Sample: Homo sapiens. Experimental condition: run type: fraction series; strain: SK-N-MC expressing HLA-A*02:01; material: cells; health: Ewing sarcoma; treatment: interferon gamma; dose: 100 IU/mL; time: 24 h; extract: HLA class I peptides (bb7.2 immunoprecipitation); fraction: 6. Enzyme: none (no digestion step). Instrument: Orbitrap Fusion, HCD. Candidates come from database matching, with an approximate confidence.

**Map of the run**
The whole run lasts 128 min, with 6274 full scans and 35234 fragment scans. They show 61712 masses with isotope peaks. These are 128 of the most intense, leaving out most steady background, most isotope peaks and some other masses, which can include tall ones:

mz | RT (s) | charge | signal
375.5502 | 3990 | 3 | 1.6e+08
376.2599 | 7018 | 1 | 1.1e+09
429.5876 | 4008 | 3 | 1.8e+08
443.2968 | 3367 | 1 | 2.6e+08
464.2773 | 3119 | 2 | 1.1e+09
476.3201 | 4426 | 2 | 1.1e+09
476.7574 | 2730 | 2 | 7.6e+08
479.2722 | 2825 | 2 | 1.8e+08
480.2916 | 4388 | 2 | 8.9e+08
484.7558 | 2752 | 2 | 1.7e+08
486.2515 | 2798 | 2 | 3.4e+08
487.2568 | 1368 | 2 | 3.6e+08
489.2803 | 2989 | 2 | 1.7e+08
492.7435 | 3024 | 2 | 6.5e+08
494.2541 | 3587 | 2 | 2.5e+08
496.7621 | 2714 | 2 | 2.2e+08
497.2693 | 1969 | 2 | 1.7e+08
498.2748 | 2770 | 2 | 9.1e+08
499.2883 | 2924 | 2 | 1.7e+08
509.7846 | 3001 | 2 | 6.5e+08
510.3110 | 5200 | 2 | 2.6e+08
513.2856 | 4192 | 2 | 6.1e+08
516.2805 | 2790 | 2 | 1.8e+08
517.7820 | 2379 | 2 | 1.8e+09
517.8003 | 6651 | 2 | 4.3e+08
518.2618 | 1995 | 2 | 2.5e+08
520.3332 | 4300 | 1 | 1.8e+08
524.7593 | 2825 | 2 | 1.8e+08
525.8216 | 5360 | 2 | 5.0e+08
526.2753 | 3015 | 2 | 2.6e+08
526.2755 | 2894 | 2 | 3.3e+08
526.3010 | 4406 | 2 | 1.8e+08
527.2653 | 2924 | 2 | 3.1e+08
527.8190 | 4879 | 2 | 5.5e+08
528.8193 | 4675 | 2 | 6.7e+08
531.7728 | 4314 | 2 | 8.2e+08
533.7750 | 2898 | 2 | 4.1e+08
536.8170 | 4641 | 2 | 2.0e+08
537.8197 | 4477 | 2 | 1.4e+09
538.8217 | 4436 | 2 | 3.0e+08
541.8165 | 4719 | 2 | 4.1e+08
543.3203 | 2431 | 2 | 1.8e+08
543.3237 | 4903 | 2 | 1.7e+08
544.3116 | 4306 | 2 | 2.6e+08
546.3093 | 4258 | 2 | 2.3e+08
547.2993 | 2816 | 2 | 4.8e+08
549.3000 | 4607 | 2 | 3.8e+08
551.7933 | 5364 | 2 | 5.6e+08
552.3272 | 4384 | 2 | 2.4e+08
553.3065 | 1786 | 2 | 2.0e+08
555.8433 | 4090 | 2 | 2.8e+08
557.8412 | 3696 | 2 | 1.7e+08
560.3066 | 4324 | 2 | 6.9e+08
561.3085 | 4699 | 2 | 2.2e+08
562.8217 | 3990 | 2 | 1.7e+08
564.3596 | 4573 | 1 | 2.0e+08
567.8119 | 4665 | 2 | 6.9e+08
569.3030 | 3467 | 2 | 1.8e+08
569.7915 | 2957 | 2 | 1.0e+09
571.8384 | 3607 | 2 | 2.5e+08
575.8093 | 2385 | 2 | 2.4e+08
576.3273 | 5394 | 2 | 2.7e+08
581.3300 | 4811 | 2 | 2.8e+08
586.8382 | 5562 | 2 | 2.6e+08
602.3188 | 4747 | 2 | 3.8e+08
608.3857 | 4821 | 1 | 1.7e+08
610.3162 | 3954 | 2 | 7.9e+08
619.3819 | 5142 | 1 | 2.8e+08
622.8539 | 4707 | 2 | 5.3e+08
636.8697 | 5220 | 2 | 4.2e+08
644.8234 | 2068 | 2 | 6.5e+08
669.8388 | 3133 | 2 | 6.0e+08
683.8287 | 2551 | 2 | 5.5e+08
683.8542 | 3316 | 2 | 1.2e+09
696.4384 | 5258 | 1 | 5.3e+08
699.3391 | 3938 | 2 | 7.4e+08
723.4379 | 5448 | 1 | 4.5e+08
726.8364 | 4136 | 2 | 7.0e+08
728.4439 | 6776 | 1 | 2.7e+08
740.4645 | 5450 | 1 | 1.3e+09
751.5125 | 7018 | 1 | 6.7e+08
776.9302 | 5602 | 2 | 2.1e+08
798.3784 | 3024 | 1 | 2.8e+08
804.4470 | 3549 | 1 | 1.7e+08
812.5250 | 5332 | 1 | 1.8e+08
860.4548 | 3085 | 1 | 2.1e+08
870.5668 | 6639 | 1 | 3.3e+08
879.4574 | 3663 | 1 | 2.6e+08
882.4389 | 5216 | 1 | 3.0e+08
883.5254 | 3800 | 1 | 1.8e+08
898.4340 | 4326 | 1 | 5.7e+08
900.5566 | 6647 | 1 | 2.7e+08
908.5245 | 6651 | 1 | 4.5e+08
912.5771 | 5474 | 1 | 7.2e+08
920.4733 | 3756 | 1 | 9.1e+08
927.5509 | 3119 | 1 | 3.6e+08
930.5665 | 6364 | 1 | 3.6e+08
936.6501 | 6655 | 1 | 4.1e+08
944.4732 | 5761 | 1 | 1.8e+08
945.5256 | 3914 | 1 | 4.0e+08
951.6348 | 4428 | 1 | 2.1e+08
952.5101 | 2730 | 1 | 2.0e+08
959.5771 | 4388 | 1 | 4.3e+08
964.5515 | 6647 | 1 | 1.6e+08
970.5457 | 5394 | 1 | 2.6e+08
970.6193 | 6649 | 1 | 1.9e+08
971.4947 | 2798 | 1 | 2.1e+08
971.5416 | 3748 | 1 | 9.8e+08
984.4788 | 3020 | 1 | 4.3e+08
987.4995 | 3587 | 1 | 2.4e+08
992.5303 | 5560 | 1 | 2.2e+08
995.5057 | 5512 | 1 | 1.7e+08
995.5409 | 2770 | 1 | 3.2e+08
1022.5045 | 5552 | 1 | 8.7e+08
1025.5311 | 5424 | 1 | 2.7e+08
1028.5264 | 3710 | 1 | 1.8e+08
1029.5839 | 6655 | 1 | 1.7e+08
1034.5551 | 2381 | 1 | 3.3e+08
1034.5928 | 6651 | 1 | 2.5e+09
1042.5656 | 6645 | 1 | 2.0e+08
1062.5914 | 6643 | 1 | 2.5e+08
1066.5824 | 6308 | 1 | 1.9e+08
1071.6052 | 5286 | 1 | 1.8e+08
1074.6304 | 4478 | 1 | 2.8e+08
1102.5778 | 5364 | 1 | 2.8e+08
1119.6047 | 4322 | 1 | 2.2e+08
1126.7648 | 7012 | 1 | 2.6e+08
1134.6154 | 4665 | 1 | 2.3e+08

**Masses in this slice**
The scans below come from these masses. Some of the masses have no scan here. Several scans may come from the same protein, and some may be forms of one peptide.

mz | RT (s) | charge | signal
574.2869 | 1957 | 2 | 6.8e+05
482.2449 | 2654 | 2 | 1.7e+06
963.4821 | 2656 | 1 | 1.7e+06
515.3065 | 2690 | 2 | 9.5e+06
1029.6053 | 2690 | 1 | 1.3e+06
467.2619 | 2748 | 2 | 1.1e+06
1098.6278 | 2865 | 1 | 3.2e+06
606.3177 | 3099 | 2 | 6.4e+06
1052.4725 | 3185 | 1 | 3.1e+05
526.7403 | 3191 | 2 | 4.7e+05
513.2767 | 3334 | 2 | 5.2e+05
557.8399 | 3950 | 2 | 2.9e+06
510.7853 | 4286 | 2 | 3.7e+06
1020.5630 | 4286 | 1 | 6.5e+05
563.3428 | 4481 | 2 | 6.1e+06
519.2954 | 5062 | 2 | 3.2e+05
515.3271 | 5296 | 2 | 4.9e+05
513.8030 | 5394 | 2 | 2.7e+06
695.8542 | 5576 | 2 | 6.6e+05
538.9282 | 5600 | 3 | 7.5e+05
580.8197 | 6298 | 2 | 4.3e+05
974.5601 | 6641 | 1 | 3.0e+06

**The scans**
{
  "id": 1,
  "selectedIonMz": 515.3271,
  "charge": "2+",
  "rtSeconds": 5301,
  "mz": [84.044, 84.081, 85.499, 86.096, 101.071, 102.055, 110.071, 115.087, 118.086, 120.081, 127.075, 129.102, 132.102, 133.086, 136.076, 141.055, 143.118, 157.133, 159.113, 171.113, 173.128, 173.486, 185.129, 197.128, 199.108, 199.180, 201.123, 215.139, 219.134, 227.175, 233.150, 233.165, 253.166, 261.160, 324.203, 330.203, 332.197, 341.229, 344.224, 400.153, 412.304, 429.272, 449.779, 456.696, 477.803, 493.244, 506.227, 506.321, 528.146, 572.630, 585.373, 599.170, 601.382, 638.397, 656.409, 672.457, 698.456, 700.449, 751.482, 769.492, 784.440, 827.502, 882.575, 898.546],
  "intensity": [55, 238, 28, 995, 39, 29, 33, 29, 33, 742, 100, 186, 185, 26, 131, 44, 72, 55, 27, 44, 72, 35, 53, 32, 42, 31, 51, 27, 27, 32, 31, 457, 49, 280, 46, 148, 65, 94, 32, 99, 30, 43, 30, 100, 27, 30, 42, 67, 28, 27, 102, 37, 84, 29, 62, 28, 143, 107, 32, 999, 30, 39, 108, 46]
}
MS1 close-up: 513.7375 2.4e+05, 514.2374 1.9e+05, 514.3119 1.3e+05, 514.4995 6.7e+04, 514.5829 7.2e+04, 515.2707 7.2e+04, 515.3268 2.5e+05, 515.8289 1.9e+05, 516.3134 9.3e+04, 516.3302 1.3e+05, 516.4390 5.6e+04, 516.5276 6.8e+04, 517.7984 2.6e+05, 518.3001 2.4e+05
Marked peaks:
m/z 86.096: imm. L/I
m/z 120.081: imm. F
m/z 132.102: y(1)
m/z 157.133: int. LA-CO
m/z 185.129: int. LA
m/z 199.180: int. LL-CO
m/z 201.123: y(2)-H2O
m/z 219.134: y(2)
m/z 227.175: int. LL
m/z 233.165: a(2)
m/z 261.160: b(2)
m/z 332.197: b(3)
m/z 449.779: b(8) 2+
m/z 506.321: prec-H2O 2+
m/z 698.456: y(6)
m/z 751.482: y(7)-H2O
m/z 769.492: y(7)
m/z 882.575: y(8)
m/z 898.546: b(8)
Best match: FLAPRLLSL
Confidence: probable
Source protein: Aldehyde dehydrogenase X, mitochondrial (ALDH1B1, P30837)

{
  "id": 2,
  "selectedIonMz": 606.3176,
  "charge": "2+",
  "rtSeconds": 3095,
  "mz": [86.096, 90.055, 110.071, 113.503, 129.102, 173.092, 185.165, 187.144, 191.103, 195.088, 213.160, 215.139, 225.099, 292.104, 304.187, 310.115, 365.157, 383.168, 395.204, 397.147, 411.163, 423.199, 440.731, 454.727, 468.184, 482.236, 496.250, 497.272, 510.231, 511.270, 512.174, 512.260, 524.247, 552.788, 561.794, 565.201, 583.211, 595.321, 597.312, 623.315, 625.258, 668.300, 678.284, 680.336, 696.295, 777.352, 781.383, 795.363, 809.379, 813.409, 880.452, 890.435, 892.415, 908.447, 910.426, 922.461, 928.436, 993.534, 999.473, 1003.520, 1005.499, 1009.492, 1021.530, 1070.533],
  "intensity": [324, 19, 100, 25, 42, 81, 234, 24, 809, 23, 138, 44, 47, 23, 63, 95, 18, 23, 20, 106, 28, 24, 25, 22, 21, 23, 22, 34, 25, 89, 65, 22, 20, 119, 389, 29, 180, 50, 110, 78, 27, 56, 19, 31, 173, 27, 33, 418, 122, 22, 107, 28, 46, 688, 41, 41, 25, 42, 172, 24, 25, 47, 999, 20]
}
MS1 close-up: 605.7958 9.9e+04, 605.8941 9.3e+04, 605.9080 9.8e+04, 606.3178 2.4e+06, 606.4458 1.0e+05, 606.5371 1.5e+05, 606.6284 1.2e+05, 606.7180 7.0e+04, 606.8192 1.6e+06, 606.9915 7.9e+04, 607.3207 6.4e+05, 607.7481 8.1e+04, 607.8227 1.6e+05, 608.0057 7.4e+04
Marked peaks:
m/z 86.096: imm. L/I
m/z 90.055: y(1)
m/z 110.071: imm. H
m/z 173.092: y(2)-H2O
m/z 185.165: a(2)
m/z 187.144: int. IT-CO
m/z 191.103: y(2)
m/z 195.088: int. HG
m/z 213.160: b(2)
m/z 215.139: int. IT
m/z 225.099: int. SH
m/z 304.187: y(3)
m/z 310.115: int. HGD
m/z 397.147: int. DSHG
m/z 411.163: int. ADSH
m/z 423.199: int. HGDI
m/z 454.727: b(9) 2+
m/z 511.270: b(10) 2+
m/z 552.788: b(11)-H2O 2+
m/z 561.794: b(11) 2+
m/z 595.321: a(6)
m/z 597.312: prec-H2O 2+
m/z 623.315: b(6)
m/z 680.336: b(7)
m/z 777.352: b(8)-H2O
m/z 795.363: b(8)
m/z 813.409: y(8)
m/z 880.452: a(9)
m/z 890.435: b(9)-H2O
m/z 908.447: b(9)
m/z 910.426: y(9)-H2O
m/z 928.436: y(9)
m/z 993.534: a(10)
m/z 999.473: y(10)
m/z 1003.520: b(10)-H2O
m/z 1021.530: b(10)
Best match: VLADSHGDIITA
Confidence: confident
Source protein: Transcription factor GATA-4 (GATA4, P43694)

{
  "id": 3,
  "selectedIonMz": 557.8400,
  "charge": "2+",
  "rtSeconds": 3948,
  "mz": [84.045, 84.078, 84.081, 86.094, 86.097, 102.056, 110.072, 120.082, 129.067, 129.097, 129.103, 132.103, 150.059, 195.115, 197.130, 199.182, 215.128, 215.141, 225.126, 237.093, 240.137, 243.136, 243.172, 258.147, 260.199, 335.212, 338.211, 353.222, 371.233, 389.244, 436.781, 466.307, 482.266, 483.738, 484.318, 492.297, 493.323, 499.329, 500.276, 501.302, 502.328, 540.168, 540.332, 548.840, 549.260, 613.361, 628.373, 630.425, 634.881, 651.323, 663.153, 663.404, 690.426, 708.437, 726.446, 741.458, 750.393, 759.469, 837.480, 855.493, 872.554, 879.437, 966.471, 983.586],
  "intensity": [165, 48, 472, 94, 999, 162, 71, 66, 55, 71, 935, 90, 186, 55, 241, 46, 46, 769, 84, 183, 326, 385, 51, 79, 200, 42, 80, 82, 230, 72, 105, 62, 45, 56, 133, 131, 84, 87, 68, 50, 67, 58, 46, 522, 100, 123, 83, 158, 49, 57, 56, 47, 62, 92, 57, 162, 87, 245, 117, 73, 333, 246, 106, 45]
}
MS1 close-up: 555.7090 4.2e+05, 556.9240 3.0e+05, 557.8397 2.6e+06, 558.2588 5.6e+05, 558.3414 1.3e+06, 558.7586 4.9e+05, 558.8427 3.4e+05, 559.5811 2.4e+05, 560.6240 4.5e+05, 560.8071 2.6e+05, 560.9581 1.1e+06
Marked peaks:
m/z 84.045: imm. E-H2O
m/z 84.081: imm. K-NH3
m/z 86.097: imm. L/I
m/z 102.056: a(1)
m/z 132.103: y(1)
m/z 215.141: a(2)
m/z 225.126: b(2)-H2O
m/z 240.137: int. EK-H2O
m/z 243.136: b(2)
m/z 243.172: y(2)-NH3
m/z 258.147: int. EK
m/z 260.199: y(2)
m/z 338.211: b(3)-H2O
m/z 371.233: y(3)-H2O
m/z 389.244: y(3)
m/z 436.781: y(7) 2+
m/z 484.318: y(4)-H2O
m/z 492.297: b(8) 2+
m/z 493.323: y(8) 2+
m/z 499.329: int. KLEK
m/z 500.276: int. EKLE
m/z 502.328: y(4)
m/z 548.840: prec-H2O 2+
m/z 613.361: b(5)
m/z 630.425: y(5)
m/z 708.437: b(6)-H2O
m/z 726.446: b(6)
m/z 741.458: y(6)-H2O
m/z 759.469: y(6)
m/z 837.480: b(7)-H2O
m/z 855.493: b(7)
m/z 872.554: y(7)
m/z 983.586: b(8)
Best match: ELLEKLEKL
Confidence: confident
Source protein: CDK5 regulatory subunit-associated protein 2 (CDK5RAP2, Q96SN8)

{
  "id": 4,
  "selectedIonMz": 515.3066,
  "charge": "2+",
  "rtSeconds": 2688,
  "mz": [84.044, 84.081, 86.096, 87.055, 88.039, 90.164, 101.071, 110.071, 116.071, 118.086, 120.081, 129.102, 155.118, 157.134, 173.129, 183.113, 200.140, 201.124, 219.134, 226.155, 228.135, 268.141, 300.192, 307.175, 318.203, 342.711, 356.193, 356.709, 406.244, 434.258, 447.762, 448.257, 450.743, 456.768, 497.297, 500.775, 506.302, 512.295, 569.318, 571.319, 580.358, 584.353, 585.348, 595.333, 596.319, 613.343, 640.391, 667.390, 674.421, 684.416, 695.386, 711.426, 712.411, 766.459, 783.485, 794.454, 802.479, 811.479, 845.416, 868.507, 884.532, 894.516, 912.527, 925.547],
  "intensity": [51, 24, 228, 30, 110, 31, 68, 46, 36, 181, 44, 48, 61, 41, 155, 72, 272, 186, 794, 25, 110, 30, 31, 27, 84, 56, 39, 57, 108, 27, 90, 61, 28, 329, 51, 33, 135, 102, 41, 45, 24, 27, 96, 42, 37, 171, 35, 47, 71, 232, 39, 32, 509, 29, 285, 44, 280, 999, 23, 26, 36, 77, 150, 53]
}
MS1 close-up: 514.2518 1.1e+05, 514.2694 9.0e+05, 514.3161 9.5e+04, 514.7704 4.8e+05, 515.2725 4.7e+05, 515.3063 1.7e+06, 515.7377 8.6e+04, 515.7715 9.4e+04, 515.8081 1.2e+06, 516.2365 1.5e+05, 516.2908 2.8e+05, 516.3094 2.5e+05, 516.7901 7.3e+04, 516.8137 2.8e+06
Marked peaks:
m/z 84.044: imm. Q-NH3
m/z 86.096: imm. L/I
m/z 87.055: a(1)
m/z 101.071: imm. Q
m/z 118.086: y(1)
m/z 200.140: a(2)
m/z 201.124: y(2)-H2O
m/z 219.134: y(2)
m/z 228.135: b(2)
m/z 300.192: y(3)-H2O
m/z 307.175: b(5) 2+
m/z 318.203: y(3)
m/z 356.193: b(3)
m/z 356.709: b(6) 2+
m/z 406.244: b(7) 2+
m/z 447.762: b(8)-H2O 2+
m/z 448.257: b(8)-NH3 2+
m/z 456.768: b(8) 2+
m/z 506.302: prec-H2O 2+
m/z 512.295: b(4)
m/z 585.348: a(5)
m/z 595.333: b(5)-H2O
m/z 596.319: b(5)-NH3
m/z 613.343: b(5)
m/z 674.421: y(6)
m/z 684.416: a(6)
m/z 695.386: b(6)-NH3
m/z 712.411: b(6)
m/z 783.485: a(7)
m/z 794.454: b(7)-NH3
m/z 802.479: y(7)
m/z 811.479: b(7)
m/z 884.532: a(8)
m/z 894.516: b(8)-H2O
m/z 912.527: b(8)
Best match: NLQRTVVTV
Confidence: confident
Source protein: Histone-lysine N-methyltransferase 2A (KMT2A, Q03164)

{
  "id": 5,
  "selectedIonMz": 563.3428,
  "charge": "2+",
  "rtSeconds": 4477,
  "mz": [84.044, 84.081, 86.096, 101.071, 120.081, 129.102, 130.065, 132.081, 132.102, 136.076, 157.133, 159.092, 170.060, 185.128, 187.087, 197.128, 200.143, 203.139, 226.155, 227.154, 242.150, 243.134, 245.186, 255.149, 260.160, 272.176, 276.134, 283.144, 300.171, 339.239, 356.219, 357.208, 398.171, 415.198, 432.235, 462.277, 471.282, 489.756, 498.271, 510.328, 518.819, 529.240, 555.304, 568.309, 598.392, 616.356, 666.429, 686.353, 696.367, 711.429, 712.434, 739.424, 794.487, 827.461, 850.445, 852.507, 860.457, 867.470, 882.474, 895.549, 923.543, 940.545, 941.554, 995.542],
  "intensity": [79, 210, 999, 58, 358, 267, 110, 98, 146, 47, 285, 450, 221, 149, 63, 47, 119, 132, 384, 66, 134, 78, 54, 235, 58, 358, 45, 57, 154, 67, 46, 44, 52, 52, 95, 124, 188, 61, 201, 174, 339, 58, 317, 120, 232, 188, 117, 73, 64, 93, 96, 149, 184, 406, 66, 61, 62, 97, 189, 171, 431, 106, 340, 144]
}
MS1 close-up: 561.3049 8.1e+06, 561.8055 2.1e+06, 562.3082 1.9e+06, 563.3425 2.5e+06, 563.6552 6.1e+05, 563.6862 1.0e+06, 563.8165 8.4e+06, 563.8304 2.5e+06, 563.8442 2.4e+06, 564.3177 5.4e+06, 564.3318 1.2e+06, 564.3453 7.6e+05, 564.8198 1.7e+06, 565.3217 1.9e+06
Marked peaks:
m/z 84.044: imm. Q-NH3
m/z 86.096: imm. L/I
m/z 101.071: imm. Q
m/z 120.081: imm. F
m/z 157.133: a(2)
m/z 185.128: b(2)
m/z 203.139: y(2)
m/z 300.171: b(5)-NH3 2+
m/z 357.208: b(6) 2+
m/z 432.235: int. FQR
m/z 462.277: b(8) 2+
m/z 471.282: y(8) 2+
m/z 510.328: y(5)
m/z 518.819: b(9) 2+
m/z 616.356: b(5)
m/z 666.429: y(6)
m/z 794.487: y(7)
m/z 895.549: a(8)
m/z 923.543: b(8)
m/z 941.554: y(8)
Best match: ALFQRPPLIA
Confidence: confident
Source protein: H/ACA ribonucleoprotein complex subunit DKC1 (DKC1, O60832)
Probably mixed in: WLDNPKIQL, charge 2, m/z 563.82; its peaks: y(1) 132.102, y(2) 260.160, b(3) 415.198, b(4) 529.240, y(5) 598.392, y(6) 712.434, y(7) 827.461, b(7) 867.470, y(8) 940.545

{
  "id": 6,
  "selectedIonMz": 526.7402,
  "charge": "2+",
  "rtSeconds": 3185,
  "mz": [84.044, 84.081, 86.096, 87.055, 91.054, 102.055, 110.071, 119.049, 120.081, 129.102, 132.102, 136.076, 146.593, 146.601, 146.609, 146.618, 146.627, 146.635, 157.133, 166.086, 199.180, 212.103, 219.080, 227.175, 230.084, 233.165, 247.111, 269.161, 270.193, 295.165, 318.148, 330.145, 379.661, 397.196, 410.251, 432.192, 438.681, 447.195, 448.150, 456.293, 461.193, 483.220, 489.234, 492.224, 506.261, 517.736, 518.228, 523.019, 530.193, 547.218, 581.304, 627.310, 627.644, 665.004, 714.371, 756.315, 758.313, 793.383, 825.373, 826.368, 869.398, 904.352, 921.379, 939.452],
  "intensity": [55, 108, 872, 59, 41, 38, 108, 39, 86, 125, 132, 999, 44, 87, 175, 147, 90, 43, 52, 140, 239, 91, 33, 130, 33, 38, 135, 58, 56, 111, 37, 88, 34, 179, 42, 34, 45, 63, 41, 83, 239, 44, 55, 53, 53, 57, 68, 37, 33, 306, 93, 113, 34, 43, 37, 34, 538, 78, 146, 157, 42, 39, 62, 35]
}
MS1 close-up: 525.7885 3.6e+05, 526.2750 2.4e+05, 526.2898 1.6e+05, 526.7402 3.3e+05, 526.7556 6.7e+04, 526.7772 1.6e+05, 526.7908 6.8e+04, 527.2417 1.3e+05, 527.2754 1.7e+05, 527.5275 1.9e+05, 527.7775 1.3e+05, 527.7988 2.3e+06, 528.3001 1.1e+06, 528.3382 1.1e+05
Marked peaks:
m/z 86.096: imm. L/I
m/z 87.055: imm. N
m/z 132.102: y(1)
m/z 136.076: imm. Y
m/z 212.103: int. PN
m/z 219.080: int. M(+15.99)A
m/z 247.111: b(2)
m/z 295.165: y(2)
m/z 318.148: b(3)
m/z 432.192: b(4)
m/z 448.150: int. M(+15.99)AND
m/z 483.220: b(5)-CH4SO
m/z 489.234: y(4)-NH3
m/z 506.261: y(4)
m/z 517.736: prec-H2O 2+
m/z 518.228: prec-NH3 2+
m/z 530.193: b(5)-NH3
m/z 547.218: b(5)
m/z 758.313: b(7)
m/z 904.352: b(8)-NH3
m/z 921.379: b(8)
Best match: VM(+15.99)ANDPNYL
Confidence: confident
Source protein: Serine/threonine-protein phosphatase 2A 65 kDa regulatory subunit A beta isoform (PPP2R1B, P30154)

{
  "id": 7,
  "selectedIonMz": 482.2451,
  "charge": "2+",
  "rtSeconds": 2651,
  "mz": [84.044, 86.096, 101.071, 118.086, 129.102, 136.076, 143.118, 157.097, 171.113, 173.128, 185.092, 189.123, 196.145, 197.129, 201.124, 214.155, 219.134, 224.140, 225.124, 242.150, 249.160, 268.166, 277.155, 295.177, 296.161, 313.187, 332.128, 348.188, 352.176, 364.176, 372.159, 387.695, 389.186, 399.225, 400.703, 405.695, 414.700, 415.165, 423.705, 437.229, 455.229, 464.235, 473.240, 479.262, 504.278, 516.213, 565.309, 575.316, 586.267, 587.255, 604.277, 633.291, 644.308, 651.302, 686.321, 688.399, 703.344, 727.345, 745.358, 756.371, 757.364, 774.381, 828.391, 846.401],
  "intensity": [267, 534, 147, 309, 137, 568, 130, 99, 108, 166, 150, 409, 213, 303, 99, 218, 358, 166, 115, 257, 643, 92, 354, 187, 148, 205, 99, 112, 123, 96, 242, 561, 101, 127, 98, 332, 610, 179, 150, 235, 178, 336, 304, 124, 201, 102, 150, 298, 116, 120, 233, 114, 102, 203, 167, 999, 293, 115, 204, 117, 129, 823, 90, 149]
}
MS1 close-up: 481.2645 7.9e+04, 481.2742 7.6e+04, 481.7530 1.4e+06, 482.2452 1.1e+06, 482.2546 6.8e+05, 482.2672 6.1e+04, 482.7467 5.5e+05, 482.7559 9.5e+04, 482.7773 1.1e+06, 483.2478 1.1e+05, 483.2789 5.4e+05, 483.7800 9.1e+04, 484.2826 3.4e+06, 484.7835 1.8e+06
Marked peaks:
m/z 84.044: imm. Q-NH3
m/z 86.096: imm. L/I
m/z 101.071: a(1)
m/z 118.086: y(1)
m/z 201.124: y(2)-H2O
m/z 214.155: a(2)
m/z 219.134: y(2)
m/z 224.140: b(2)-H2O
m/z 225.124: b(2)-NH3
m/z 242.150: b(2)
m/z 295.177: b(3)-H2O
m/z 296.161: b(3)-NH3
m/z 313.187: b(3)
m/z 332.128: int. PSM(+15.99)
m/z 473.240: prec-H2O 2+
m/z 479.262: b(5)-H2O
m/z 633.291: y(6)-H2O
m/z 644.308: b(6)
m/z 651.302: y(6)
m/z 727.345: b(7)-H2O
m/z 745.358: b(7)
m/z 828.391: b(8)-H2O
m/z 846.401: b(8)
Best match: QLAPSM(+15.99)TTV
Confidence: confident
Source protein: Trafficking protein particle complex subunit 11 (TRAPPC11, Q7Z392)
Probably mixed in: QLM(+15.99)SQVAVA, charge 2, m/z 481.75; its peaks: y(2) 189.123, b(3) 389.186, b(5) 604.277, b(6) 703.344, b(7) 774.381

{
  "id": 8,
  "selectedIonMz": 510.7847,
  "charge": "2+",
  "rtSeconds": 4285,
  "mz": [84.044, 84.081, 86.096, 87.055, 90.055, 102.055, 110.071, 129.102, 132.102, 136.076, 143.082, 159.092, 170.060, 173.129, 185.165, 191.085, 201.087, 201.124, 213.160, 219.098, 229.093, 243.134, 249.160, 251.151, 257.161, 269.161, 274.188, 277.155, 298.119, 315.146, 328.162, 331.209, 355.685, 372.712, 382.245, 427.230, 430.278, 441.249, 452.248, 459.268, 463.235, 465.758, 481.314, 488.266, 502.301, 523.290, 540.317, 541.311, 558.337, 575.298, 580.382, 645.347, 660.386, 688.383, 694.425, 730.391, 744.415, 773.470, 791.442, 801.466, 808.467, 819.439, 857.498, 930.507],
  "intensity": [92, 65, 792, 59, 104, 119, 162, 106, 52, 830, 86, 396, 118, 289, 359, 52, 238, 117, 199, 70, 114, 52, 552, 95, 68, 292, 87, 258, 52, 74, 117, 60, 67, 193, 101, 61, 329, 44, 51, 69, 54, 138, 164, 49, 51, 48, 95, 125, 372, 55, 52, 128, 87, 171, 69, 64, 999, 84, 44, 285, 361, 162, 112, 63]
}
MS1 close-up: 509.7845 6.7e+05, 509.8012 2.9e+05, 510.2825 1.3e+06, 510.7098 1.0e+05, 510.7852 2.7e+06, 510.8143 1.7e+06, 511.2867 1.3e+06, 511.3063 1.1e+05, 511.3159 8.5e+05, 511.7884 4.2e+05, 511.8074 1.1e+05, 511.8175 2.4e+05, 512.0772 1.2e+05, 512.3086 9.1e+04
Marked peaks:
m/z 84.044: imm. Q-NH3
m/z 86.096: imm. L/I
m/z 136.076: imm. Y
m/z 159.092: imm. W
m/z 249.160: a(2)
m/z 257.161: y(2)-NH3
m/z 274.188: y(2)
m/z 277.155: b(2)
m/z 315.146: int. WQ
m/z 372.712: y(6) 2+
m/z 430.278: y(4)
m/z 452.248: b(7) 2+
m/z 463.235: b(3)
m/z 541.311: y(5)-NH3
m/z 558.337: y(5)
m/z 744.415: y(6)
m/z 857.498: y(7)
Best match: YLWQGVRV
Confidence: confident
Source protein: Translation initiation factor eIF2B subunit epsilon (EIF2B5, Q13144)
Probably mixed in: VLNNVVIHL, charge 2, m/z 510.81; its peaks: y(1) 132.102, b(2) 213.160, y(2) 269.161, y(3) 382.245, b(4) 441.249, y(4) 481.314, b(5) 540.317, y(5) 580.382, y(6) 694.425, y(7) 808.467

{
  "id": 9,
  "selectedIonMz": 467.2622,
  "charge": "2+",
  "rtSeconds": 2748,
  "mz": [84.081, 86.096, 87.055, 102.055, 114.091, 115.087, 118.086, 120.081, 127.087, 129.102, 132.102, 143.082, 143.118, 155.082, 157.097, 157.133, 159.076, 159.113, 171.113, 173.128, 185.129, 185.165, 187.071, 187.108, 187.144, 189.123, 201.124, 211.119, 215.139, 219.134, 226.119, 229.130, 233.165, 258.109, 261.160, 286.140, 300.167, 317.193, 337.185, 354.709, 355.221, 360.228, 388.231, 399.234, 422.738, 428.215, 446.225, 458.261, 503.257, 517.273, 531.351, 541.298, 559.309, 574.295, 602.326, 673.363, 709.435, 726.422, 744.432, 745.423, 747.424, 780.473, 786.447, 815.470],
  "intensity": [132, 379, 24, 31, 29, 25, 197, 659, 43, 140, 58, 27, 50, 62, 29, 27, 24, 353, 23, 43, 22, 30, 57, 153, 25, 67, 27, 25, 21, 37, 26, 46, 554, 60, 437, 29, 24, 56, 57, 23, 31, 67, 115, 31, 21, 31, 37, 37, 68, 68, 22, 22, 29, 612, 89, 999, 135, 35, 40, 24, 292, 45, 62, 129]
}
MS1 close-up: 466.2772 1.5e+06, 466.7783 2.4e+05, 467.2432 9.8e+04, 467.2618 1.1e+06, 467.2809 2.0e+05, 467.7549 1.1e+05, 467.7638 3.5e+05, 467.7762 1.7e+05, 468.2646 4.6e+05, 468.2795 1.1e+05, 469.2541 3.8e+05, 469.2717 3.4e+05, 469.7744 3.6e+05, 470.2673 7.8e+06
Marked peaks:
m/z 86.096: imm. L/I
m/z 102.055: imm. E
m/z 115.087: int. AA-CO
m/z 120.081: imm. F
m/z 129.102: int. VG-CO
m/z 143.082: int. AA
m/z 157.097: int. VG
m/z 159.076: int. GE-CO
m/z 187.071: int. GE
m/z 229.130: y(2)-NH3
m/z 233.165: a(2)
m/z 258.109: int. GEA
m/z 261.160: b(2)
m/z 286.140: int. VGE
m/z 300.167: y(3)-NH3
m/z 317.193: y(3)
m/z 337.185: y(7) 2+
m/z 360.228: b(3)
m/z 388.231: y(4)
m/z 422.738: b(8) 2+
m/z 458.261: prec-H2O 2+
m/z 517.273: y(5)
m/z 574.295: y(6)
m/z 673.363: y(7)
m/z 786.447: y(8)
Best match: FLVGEAARA
Confidence: confident
Source protein: Peroxisomal acyl-coenzyme A oxidase 1 (ACOX1, Q15067)

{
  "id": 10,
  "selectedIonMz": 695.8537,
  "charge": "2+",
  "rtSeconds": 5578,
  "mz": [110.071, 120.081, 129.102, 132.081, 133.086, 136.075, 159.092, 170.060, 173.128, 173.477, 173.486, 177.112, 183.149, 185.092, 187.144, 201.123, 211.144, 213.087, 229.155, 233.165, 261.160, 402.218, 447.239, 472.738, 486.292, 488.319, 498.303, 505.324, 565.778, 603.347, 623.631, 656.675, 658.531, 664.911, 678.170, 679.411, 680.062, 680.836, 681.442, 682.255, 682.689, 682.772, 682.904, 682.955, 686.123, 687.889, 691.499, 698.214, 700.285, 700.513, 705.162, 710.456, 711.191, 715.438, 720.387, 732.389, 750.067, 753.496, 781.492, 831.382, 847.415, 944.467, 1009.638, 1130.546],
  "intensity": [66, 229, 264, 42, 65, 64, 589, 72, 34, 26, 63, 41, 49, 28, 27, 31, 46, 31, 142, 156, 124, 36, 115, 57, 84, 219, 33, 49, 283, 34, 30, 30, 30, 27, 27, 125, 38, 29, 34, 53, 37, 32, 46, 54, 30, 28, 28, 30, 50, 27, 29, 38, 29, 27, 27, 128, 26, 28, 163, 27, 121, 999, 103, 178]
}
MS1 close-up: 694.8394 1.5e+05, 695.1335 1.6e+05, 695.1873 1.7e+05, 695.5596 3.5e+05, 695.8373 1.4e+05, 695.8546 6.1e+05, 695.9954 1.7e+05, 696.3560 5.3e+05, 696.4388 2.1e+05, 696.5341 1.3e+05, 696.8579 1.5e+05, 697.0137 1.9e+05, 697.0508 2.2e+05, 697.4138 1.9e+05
Marked peaks:
m/z 120.081: imm. F
m/z 159.092: imm. W
m/z 185.092: int. PD-CO
m/z 213.087: int. PD
m/z 233.165: a(2)
m/z 261.160: b(2)
m/z 447.239: b(3)
m/z 472.738: y(8) 2+
m/z 488.319: y(4)
m/z 565.778: y(9) 2+
m/z 603.347: y(5)
m/z 700.285: int. PDEDSR
m/z 732.389: y(6)
m/z 847.415: y(7)
m/z 944.467: y(8)
m/z 1130.546: y(9)
Best match: FLWPDEDSRLL
Confidence: confident
Source protein: Equilibrative nucleoside transporter 2 (SLC29A2, Q14542)

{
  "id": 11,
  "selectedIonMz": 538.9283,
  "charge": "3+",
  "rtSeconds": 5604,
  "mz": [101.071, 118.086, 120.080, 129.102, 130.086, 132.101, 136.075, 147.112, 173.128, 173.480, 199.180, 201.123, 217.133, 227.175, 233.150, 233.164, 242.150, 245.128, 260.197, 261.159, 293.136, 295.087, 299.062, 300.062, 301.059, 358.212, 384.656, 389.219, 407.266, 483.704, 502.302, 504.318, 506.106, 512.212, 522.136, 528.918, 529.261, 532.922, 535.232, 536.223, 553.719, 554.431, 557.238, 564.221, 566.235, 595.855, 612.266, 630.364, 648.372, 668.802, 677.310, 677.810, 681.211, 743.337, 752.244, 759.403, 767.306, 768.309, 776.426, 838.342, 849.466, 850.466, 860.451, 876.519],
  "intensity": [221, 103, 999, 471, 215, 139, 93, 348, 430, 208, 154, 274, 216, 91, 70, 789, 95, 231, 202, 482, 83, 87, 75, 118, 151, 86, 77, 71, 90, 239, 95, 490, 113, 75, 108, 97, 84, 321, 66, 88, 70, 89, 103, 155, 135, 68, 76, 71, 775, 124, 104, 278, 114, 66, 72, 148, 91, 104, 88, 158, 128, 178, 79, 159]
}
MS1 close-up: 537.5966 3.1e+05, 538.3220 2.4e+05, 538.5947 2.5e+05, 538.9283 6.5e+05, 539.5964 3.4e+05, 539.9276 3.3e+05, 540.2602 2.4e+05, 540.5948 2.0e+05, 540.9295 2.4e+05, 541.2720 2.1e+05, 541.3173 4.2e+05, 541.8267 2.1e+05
Marked peaks: -
Best match: no confident match

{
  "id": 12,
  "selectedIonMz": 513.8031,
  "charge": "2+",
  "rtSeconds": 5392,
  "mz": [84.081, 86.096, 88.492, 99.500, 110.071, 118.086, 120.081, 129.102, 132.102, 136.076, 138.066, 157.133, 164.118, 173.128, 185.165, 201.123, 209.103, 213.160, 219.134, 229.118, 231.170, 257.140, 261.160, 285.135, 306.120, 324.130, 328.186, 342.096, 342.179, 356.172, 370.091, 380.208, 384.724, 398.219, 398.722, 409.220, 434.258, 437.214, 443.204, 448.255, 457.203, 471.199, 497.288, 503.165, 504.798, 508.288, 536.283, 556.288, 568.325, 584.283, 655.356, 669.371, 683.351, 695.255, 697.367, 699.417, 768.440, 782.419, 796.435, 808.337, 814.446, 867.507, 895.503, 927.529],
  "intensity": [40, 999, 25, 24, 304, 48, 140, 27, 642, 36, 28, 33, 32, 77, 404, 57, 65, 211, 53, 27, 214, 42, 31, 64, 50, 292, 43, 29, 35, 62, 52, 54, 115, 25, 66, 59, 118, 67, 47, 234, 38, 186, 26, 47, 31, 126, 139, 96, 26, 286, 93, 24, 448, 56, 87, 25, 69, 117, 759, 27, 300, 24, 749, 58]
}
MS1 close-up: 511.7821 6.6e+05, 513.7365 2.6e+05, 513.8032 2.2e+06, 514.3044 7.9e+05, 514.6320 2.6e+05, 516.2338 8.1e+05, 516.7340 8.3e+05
Marked peaks:
m/z 86.096: imm. L/I
m/z 110.071: imm. H
m/z 120.081: imm. F
m/z 132.102: y(1)
m/z 185.165: a(2)
m/z 201.123: int. LD-CO
m/z 209.103: int. AH
m/z 213.160: b(2)
m/z 229.118: int. LD
m/z 231.170: y(2)
m/z 257.140: int. HF-CO
m/z 261.160: int. FL
m/z 285.135: int. HF
m/z 324.130: int. DAH
m/z 328.186: b(3)
m/z 342.179: b(6) 2+
m/z 356.172: int. AHF
m/z 398.219: int. HFL
m/z 398.722: b(7) 2+
m/z 437.214: int. LDAH
m/z 448.255: b(8) 2+
m/z 471.199: int. DAHF
m/z 497.288: int. HFLV
m/z 504.798: prec-H2O 2+
m/z 508.288: a(5)
m/z 536.283: b(5)
m/z 655.356: a(6)
m/z 683.351: b(6)
m/z 699.417: y(6)
m/z 768.440: a(7)
m/z 796.435: b(7)
m/z 814.446: y(7)
m/z 867.507: a(8)
m/z 895.503: b(8)
m/z 927.529: y(8)
Best match: VLDAHFLVL
Confidence: probable
Source protein: Non-structural maintenance of chromosomes element 4 homolog A (NSMCE4A, Q9NXX6)

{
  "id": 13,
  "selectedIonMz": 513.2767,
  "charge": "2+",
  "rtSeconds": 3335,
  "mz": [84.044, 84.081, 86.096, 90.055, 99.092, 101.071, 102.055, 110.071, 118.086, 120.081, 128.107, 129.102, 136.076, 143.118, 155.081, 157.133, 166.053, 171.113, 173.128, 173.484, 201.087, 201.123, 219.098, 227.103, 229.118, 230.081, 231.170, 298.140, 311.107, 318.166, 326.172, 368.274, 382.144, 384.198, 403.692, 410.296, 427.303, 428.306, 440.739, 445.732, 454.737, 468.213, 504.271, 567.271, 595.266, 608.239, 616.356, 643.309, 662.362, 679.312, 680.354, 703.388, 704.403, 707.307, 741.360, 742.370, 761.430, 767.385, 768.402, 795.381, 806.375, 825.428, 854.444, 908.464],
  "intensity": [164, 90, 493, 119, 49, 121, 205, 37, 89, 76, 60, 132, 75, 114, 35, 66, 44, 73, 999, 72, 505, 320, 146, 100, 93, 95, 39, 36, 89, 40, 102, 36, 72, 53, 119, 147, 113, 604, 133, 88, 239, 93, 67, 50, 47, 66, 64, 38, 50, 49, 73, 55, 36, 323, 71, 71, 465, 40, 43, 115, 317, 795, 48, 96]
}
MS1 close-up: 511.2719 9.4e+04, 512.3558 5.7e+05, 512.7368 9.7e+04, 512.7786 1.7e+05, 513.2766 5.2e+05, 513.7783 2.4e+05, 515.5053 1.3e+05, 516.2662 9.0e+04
Marked peaks:
m/z 86.096: imm. L/I
m/z 118.086: y(1)
m/z 120.081: imm. F
m/z 173.128: a(2)
m/z 201.123: b(2)
m/z 231.170: y(2)
m/z 445.732: b(8)-H2O 2+
m/z 454.737: b(8) 2+
m/z 504.271: prec-H2O 2+
m/z 761.430: y(7)-CH4SO
m/z 767.385: a(7)
m/z 768.402: y(6)
m/z 795.381: b(7)
m/z 825.428: y(7)
m/z 908.464: b(8)
Best match: TVGSRM(+15.99)FLV
Confidence: confident
Source protein: Trafficking protein particle complex subunit 11 (TRAPPC11, Q7Z392)

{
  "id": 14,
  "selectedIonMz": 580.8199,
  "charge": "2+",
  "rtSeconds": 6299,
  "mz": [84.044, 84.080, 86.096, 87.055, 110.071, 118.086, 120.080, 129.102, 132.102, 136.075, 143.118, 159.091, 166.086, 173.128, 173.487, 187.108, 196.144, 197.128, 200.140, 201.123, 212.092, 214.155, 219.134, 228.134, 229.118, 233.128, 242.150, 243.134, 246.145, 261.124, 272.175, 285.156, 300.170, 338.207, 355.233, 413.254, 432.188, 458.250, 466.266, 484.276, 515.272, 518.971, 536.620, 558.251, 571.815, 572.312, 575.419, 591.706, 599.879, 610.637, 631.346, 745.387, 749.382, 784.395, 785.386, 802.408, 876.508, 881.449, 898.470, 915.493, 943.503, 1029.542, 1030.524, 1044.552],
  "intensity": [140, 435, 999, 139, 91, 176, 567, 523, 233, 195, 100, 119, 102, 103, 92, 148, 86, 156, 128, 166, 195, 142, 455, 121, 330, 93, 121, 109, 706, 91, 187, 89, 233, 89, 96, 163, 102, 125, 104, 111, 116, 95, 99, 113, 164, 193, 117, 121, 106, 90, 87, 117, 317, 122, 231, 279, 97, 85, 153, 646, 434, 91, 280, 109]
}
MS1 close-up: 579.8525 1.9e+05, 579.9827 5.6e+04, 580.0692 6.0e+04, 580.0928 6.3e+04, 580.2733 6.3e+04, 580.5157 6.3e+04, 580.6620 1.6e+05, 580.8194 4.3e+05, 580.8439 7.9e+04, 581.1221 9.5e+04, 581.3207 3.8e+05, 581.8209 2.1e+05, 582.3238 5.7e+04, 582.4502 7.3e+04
Marked peaks:
m/z 84.044: imm. E-H2O
m/z 86.096: imm. L/I
m/z 87.055: imm. N
m/z 120.080: imm. F
m/z 132.102: y(1)
m/z 214.155: a(2)
m/z 228.134: y(2)-H2O
m/z 229.118: y(2)-NH3
m/z 242.150: b(2)
m/z 243.134: int. LE
m/z 246.145: y(2)
m/z 285.156: int. NGI
m/z 338.207: b(3)-NH3
m/z 355.233: b(3)
m/z 466.266: b(4)-H2O
m/z 484.276: b(4)
m/z 571.815: prec-H2O 2+
m/z 572.312: prec-H2O 2+ 13C
m/z 631.346: b(5)
m/z 745.387: b(6)
m/z 784.395: b(7)-H2O
m/z 785.386: b(7)-NH3
m/z 802.408: b(7)
m/z 898.470: b(8)-NH3
m/z 915.493: b(8)
m/z 1029.542: b(9)
Best match: QLLEFNGINL
Confidence: confident
Source protein: Disks large homolog 5 (DLG5, Q8TDM6)

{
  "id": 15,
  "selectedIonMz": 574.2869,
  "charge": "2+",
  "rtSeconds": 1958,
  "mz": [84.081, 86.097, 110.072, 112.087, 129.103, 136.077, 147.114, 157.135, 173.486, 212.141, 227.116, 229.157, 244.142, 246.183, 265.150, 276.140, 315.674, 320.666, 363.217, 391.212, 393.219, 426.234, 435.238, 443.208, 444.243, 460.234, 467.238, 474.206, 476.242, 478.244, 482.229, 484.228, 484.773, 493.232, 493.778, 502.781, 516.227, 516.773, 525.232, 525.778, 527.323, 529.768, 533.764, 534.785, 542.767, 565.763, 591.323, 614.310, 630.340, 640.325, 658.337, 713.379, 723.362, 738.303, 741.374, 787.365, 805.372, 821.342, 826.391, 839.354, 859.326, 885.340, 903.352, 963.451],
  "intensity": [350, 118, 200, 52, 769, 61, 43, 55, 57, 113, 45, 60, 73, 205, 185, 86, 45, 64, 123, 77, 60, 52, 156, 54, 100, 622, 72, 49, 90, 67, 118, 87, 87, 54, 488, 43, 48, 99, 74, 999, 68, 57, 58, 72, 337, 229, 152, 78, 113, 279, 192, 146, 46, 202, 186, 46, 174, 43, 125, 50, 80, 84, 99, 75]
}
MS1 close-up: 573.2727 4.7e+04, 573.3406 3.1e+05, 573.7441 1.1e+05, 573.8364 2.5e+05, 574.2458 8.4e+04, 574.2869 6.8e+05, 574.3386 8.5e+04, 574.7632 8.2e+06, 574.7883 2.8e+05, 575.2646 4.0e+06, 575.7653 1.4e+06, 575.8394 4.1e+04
Marked peaks: -
Best match: not identified

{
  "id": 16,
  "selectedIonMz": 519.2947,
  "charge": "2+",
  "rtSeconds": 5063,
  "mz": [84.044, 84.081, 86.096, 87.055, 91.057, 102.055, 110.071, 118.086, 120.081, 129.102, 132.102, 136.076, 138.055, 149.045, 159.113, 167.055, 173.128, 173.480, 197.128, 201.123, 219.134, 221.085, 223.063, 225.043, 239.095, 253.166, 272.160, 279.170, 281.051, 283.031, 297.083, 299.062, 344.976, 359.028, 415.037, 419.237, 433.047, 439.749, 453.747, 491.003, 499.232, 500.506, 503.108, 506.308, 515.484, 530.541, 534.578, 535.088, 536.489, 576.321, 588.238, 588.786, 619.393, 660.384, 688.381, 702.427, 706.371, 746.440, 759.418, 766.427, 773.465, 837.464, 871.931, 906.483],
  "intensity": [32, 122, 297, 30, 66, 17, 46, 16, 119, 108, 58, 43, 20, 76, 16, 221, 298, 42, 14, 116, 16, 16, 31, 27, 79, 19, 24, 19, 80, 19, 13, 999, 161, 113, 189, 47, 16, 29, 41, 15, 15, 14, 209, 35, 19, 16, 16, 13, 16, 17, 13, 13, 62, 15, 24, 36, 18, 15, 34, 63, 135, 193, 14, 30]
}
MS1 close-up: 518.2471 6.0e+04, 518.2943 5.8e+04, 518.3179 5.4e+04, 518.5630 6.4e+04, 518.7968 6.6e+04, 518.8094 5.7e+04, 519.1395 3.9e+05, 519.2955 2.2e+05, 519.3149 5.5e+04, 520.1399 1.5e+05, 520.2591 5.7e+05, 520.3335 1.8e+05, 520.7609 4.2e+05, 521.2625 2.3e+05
Marked peaks:
m/z 86.096: imm. L/I
m/z 120.081: imm. F
m/z 132.102: y(1)
m/z 173.128: a(2)
m/z 201.123: b(2)
m/z 272.160: b(3)
m/z 279.170: y(2)
m/z 419.237: y(7) 2+
m/z 453.747: b(8) 2+
m/z 506.308: y(4)
m/z 619.393: y(5)
m/z 660.384: a(6)
m/z 688.381: b(6)
m/z 702.427: y(6)-CH4SO
m/z 759.418: b(7)
m/z 766.427: y(6)
m/z 773.465: y(7)-CH4SO
m/z 837.464: y(7)
m/z 906.483: b(8)
Best match: SLAM(+15.99)LRAFL
Confidence: confident
Source protein: Rho GTPase-activating protein 35 (ARHGAP35, Q9NRY4)

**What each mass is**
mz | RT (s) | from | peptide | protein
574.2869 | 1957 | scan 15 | unknown | -
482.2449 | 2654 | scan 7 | QLAPSM(+15.99)TTV | TRAPPC11
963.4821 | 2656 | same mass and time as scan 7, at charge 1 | QLAPSM(+15.99)TTV | TRAPPC11
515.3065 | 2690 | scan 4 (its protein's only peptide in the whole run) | NLQRTVVTV | KMT2A (rests on one peptide)
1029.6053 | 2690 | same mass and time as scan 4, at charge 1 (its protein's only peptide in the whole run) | NLQRTVVTV | KMT2A (rests on one peptide)
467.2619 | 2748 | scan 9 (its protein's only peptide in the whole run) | FLVGEAARA | ACOX1 (rests on one peptide)
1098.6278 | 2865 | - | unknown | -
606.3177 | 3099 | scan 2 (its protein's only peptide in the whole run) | VLADSHGDIITA | GATA4 (rests on one peptide)
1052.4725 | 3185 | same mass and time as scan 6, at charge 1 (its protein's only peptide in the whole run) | VM(+15.99)ANDPNYL | PPP2R1B (rests on one peptide)
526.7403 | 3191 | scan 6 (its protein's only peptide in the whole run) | VM(+15.99)ANDPNYL | PPP2R1B (rests on one peptide)
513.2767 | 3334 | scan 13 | TVGSRM(+15.99)FLV | TRAPPC11
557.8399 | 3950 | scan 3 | ELLEKLEKL | CDK5RAP2
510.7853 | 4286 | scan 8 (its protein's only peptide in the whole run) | YLWQGVRV | EIF2B5 (rests on one peptide)
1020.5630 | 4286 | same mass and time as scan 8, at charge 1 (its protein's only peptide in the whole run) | YLWQGVRV | EIF2B5 (rests on one peptide)
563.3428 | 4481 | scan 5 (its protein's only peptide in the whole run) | ALFQRPPLIA | DKC1 (rests on one peptide)
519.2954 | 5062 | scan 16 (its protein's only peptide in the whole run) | SLAM(+15.99)LRAFL | ARHGAP35 (rests on one peptide)
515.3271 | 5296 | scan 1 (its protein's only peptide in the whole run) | FLAPRLLSL | ALDH1B1 (rests on one peptide)
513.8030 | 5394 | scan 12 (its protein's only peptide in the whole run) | VLDAHFLVL | NSMCE4A (rests on one peptide)
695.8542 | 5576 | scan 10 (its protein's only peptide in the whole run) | FLWPDEDSRLL | SLC29A2 (rests on one peptide)
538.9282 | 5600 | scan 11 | unknown | -
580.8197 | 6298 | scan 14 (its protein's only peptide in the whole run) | QLLEFNGINL | DLG5 (rests on one peptide)
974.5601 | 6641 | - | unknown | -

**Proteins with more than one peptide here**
- Scans 7 and 13: 2 peptides of Trafficking protein particle complex subunit 11 (TRAPPC11, Q7Z392). These scans cover residues 847-855 and 933-941 of its 1133 residues.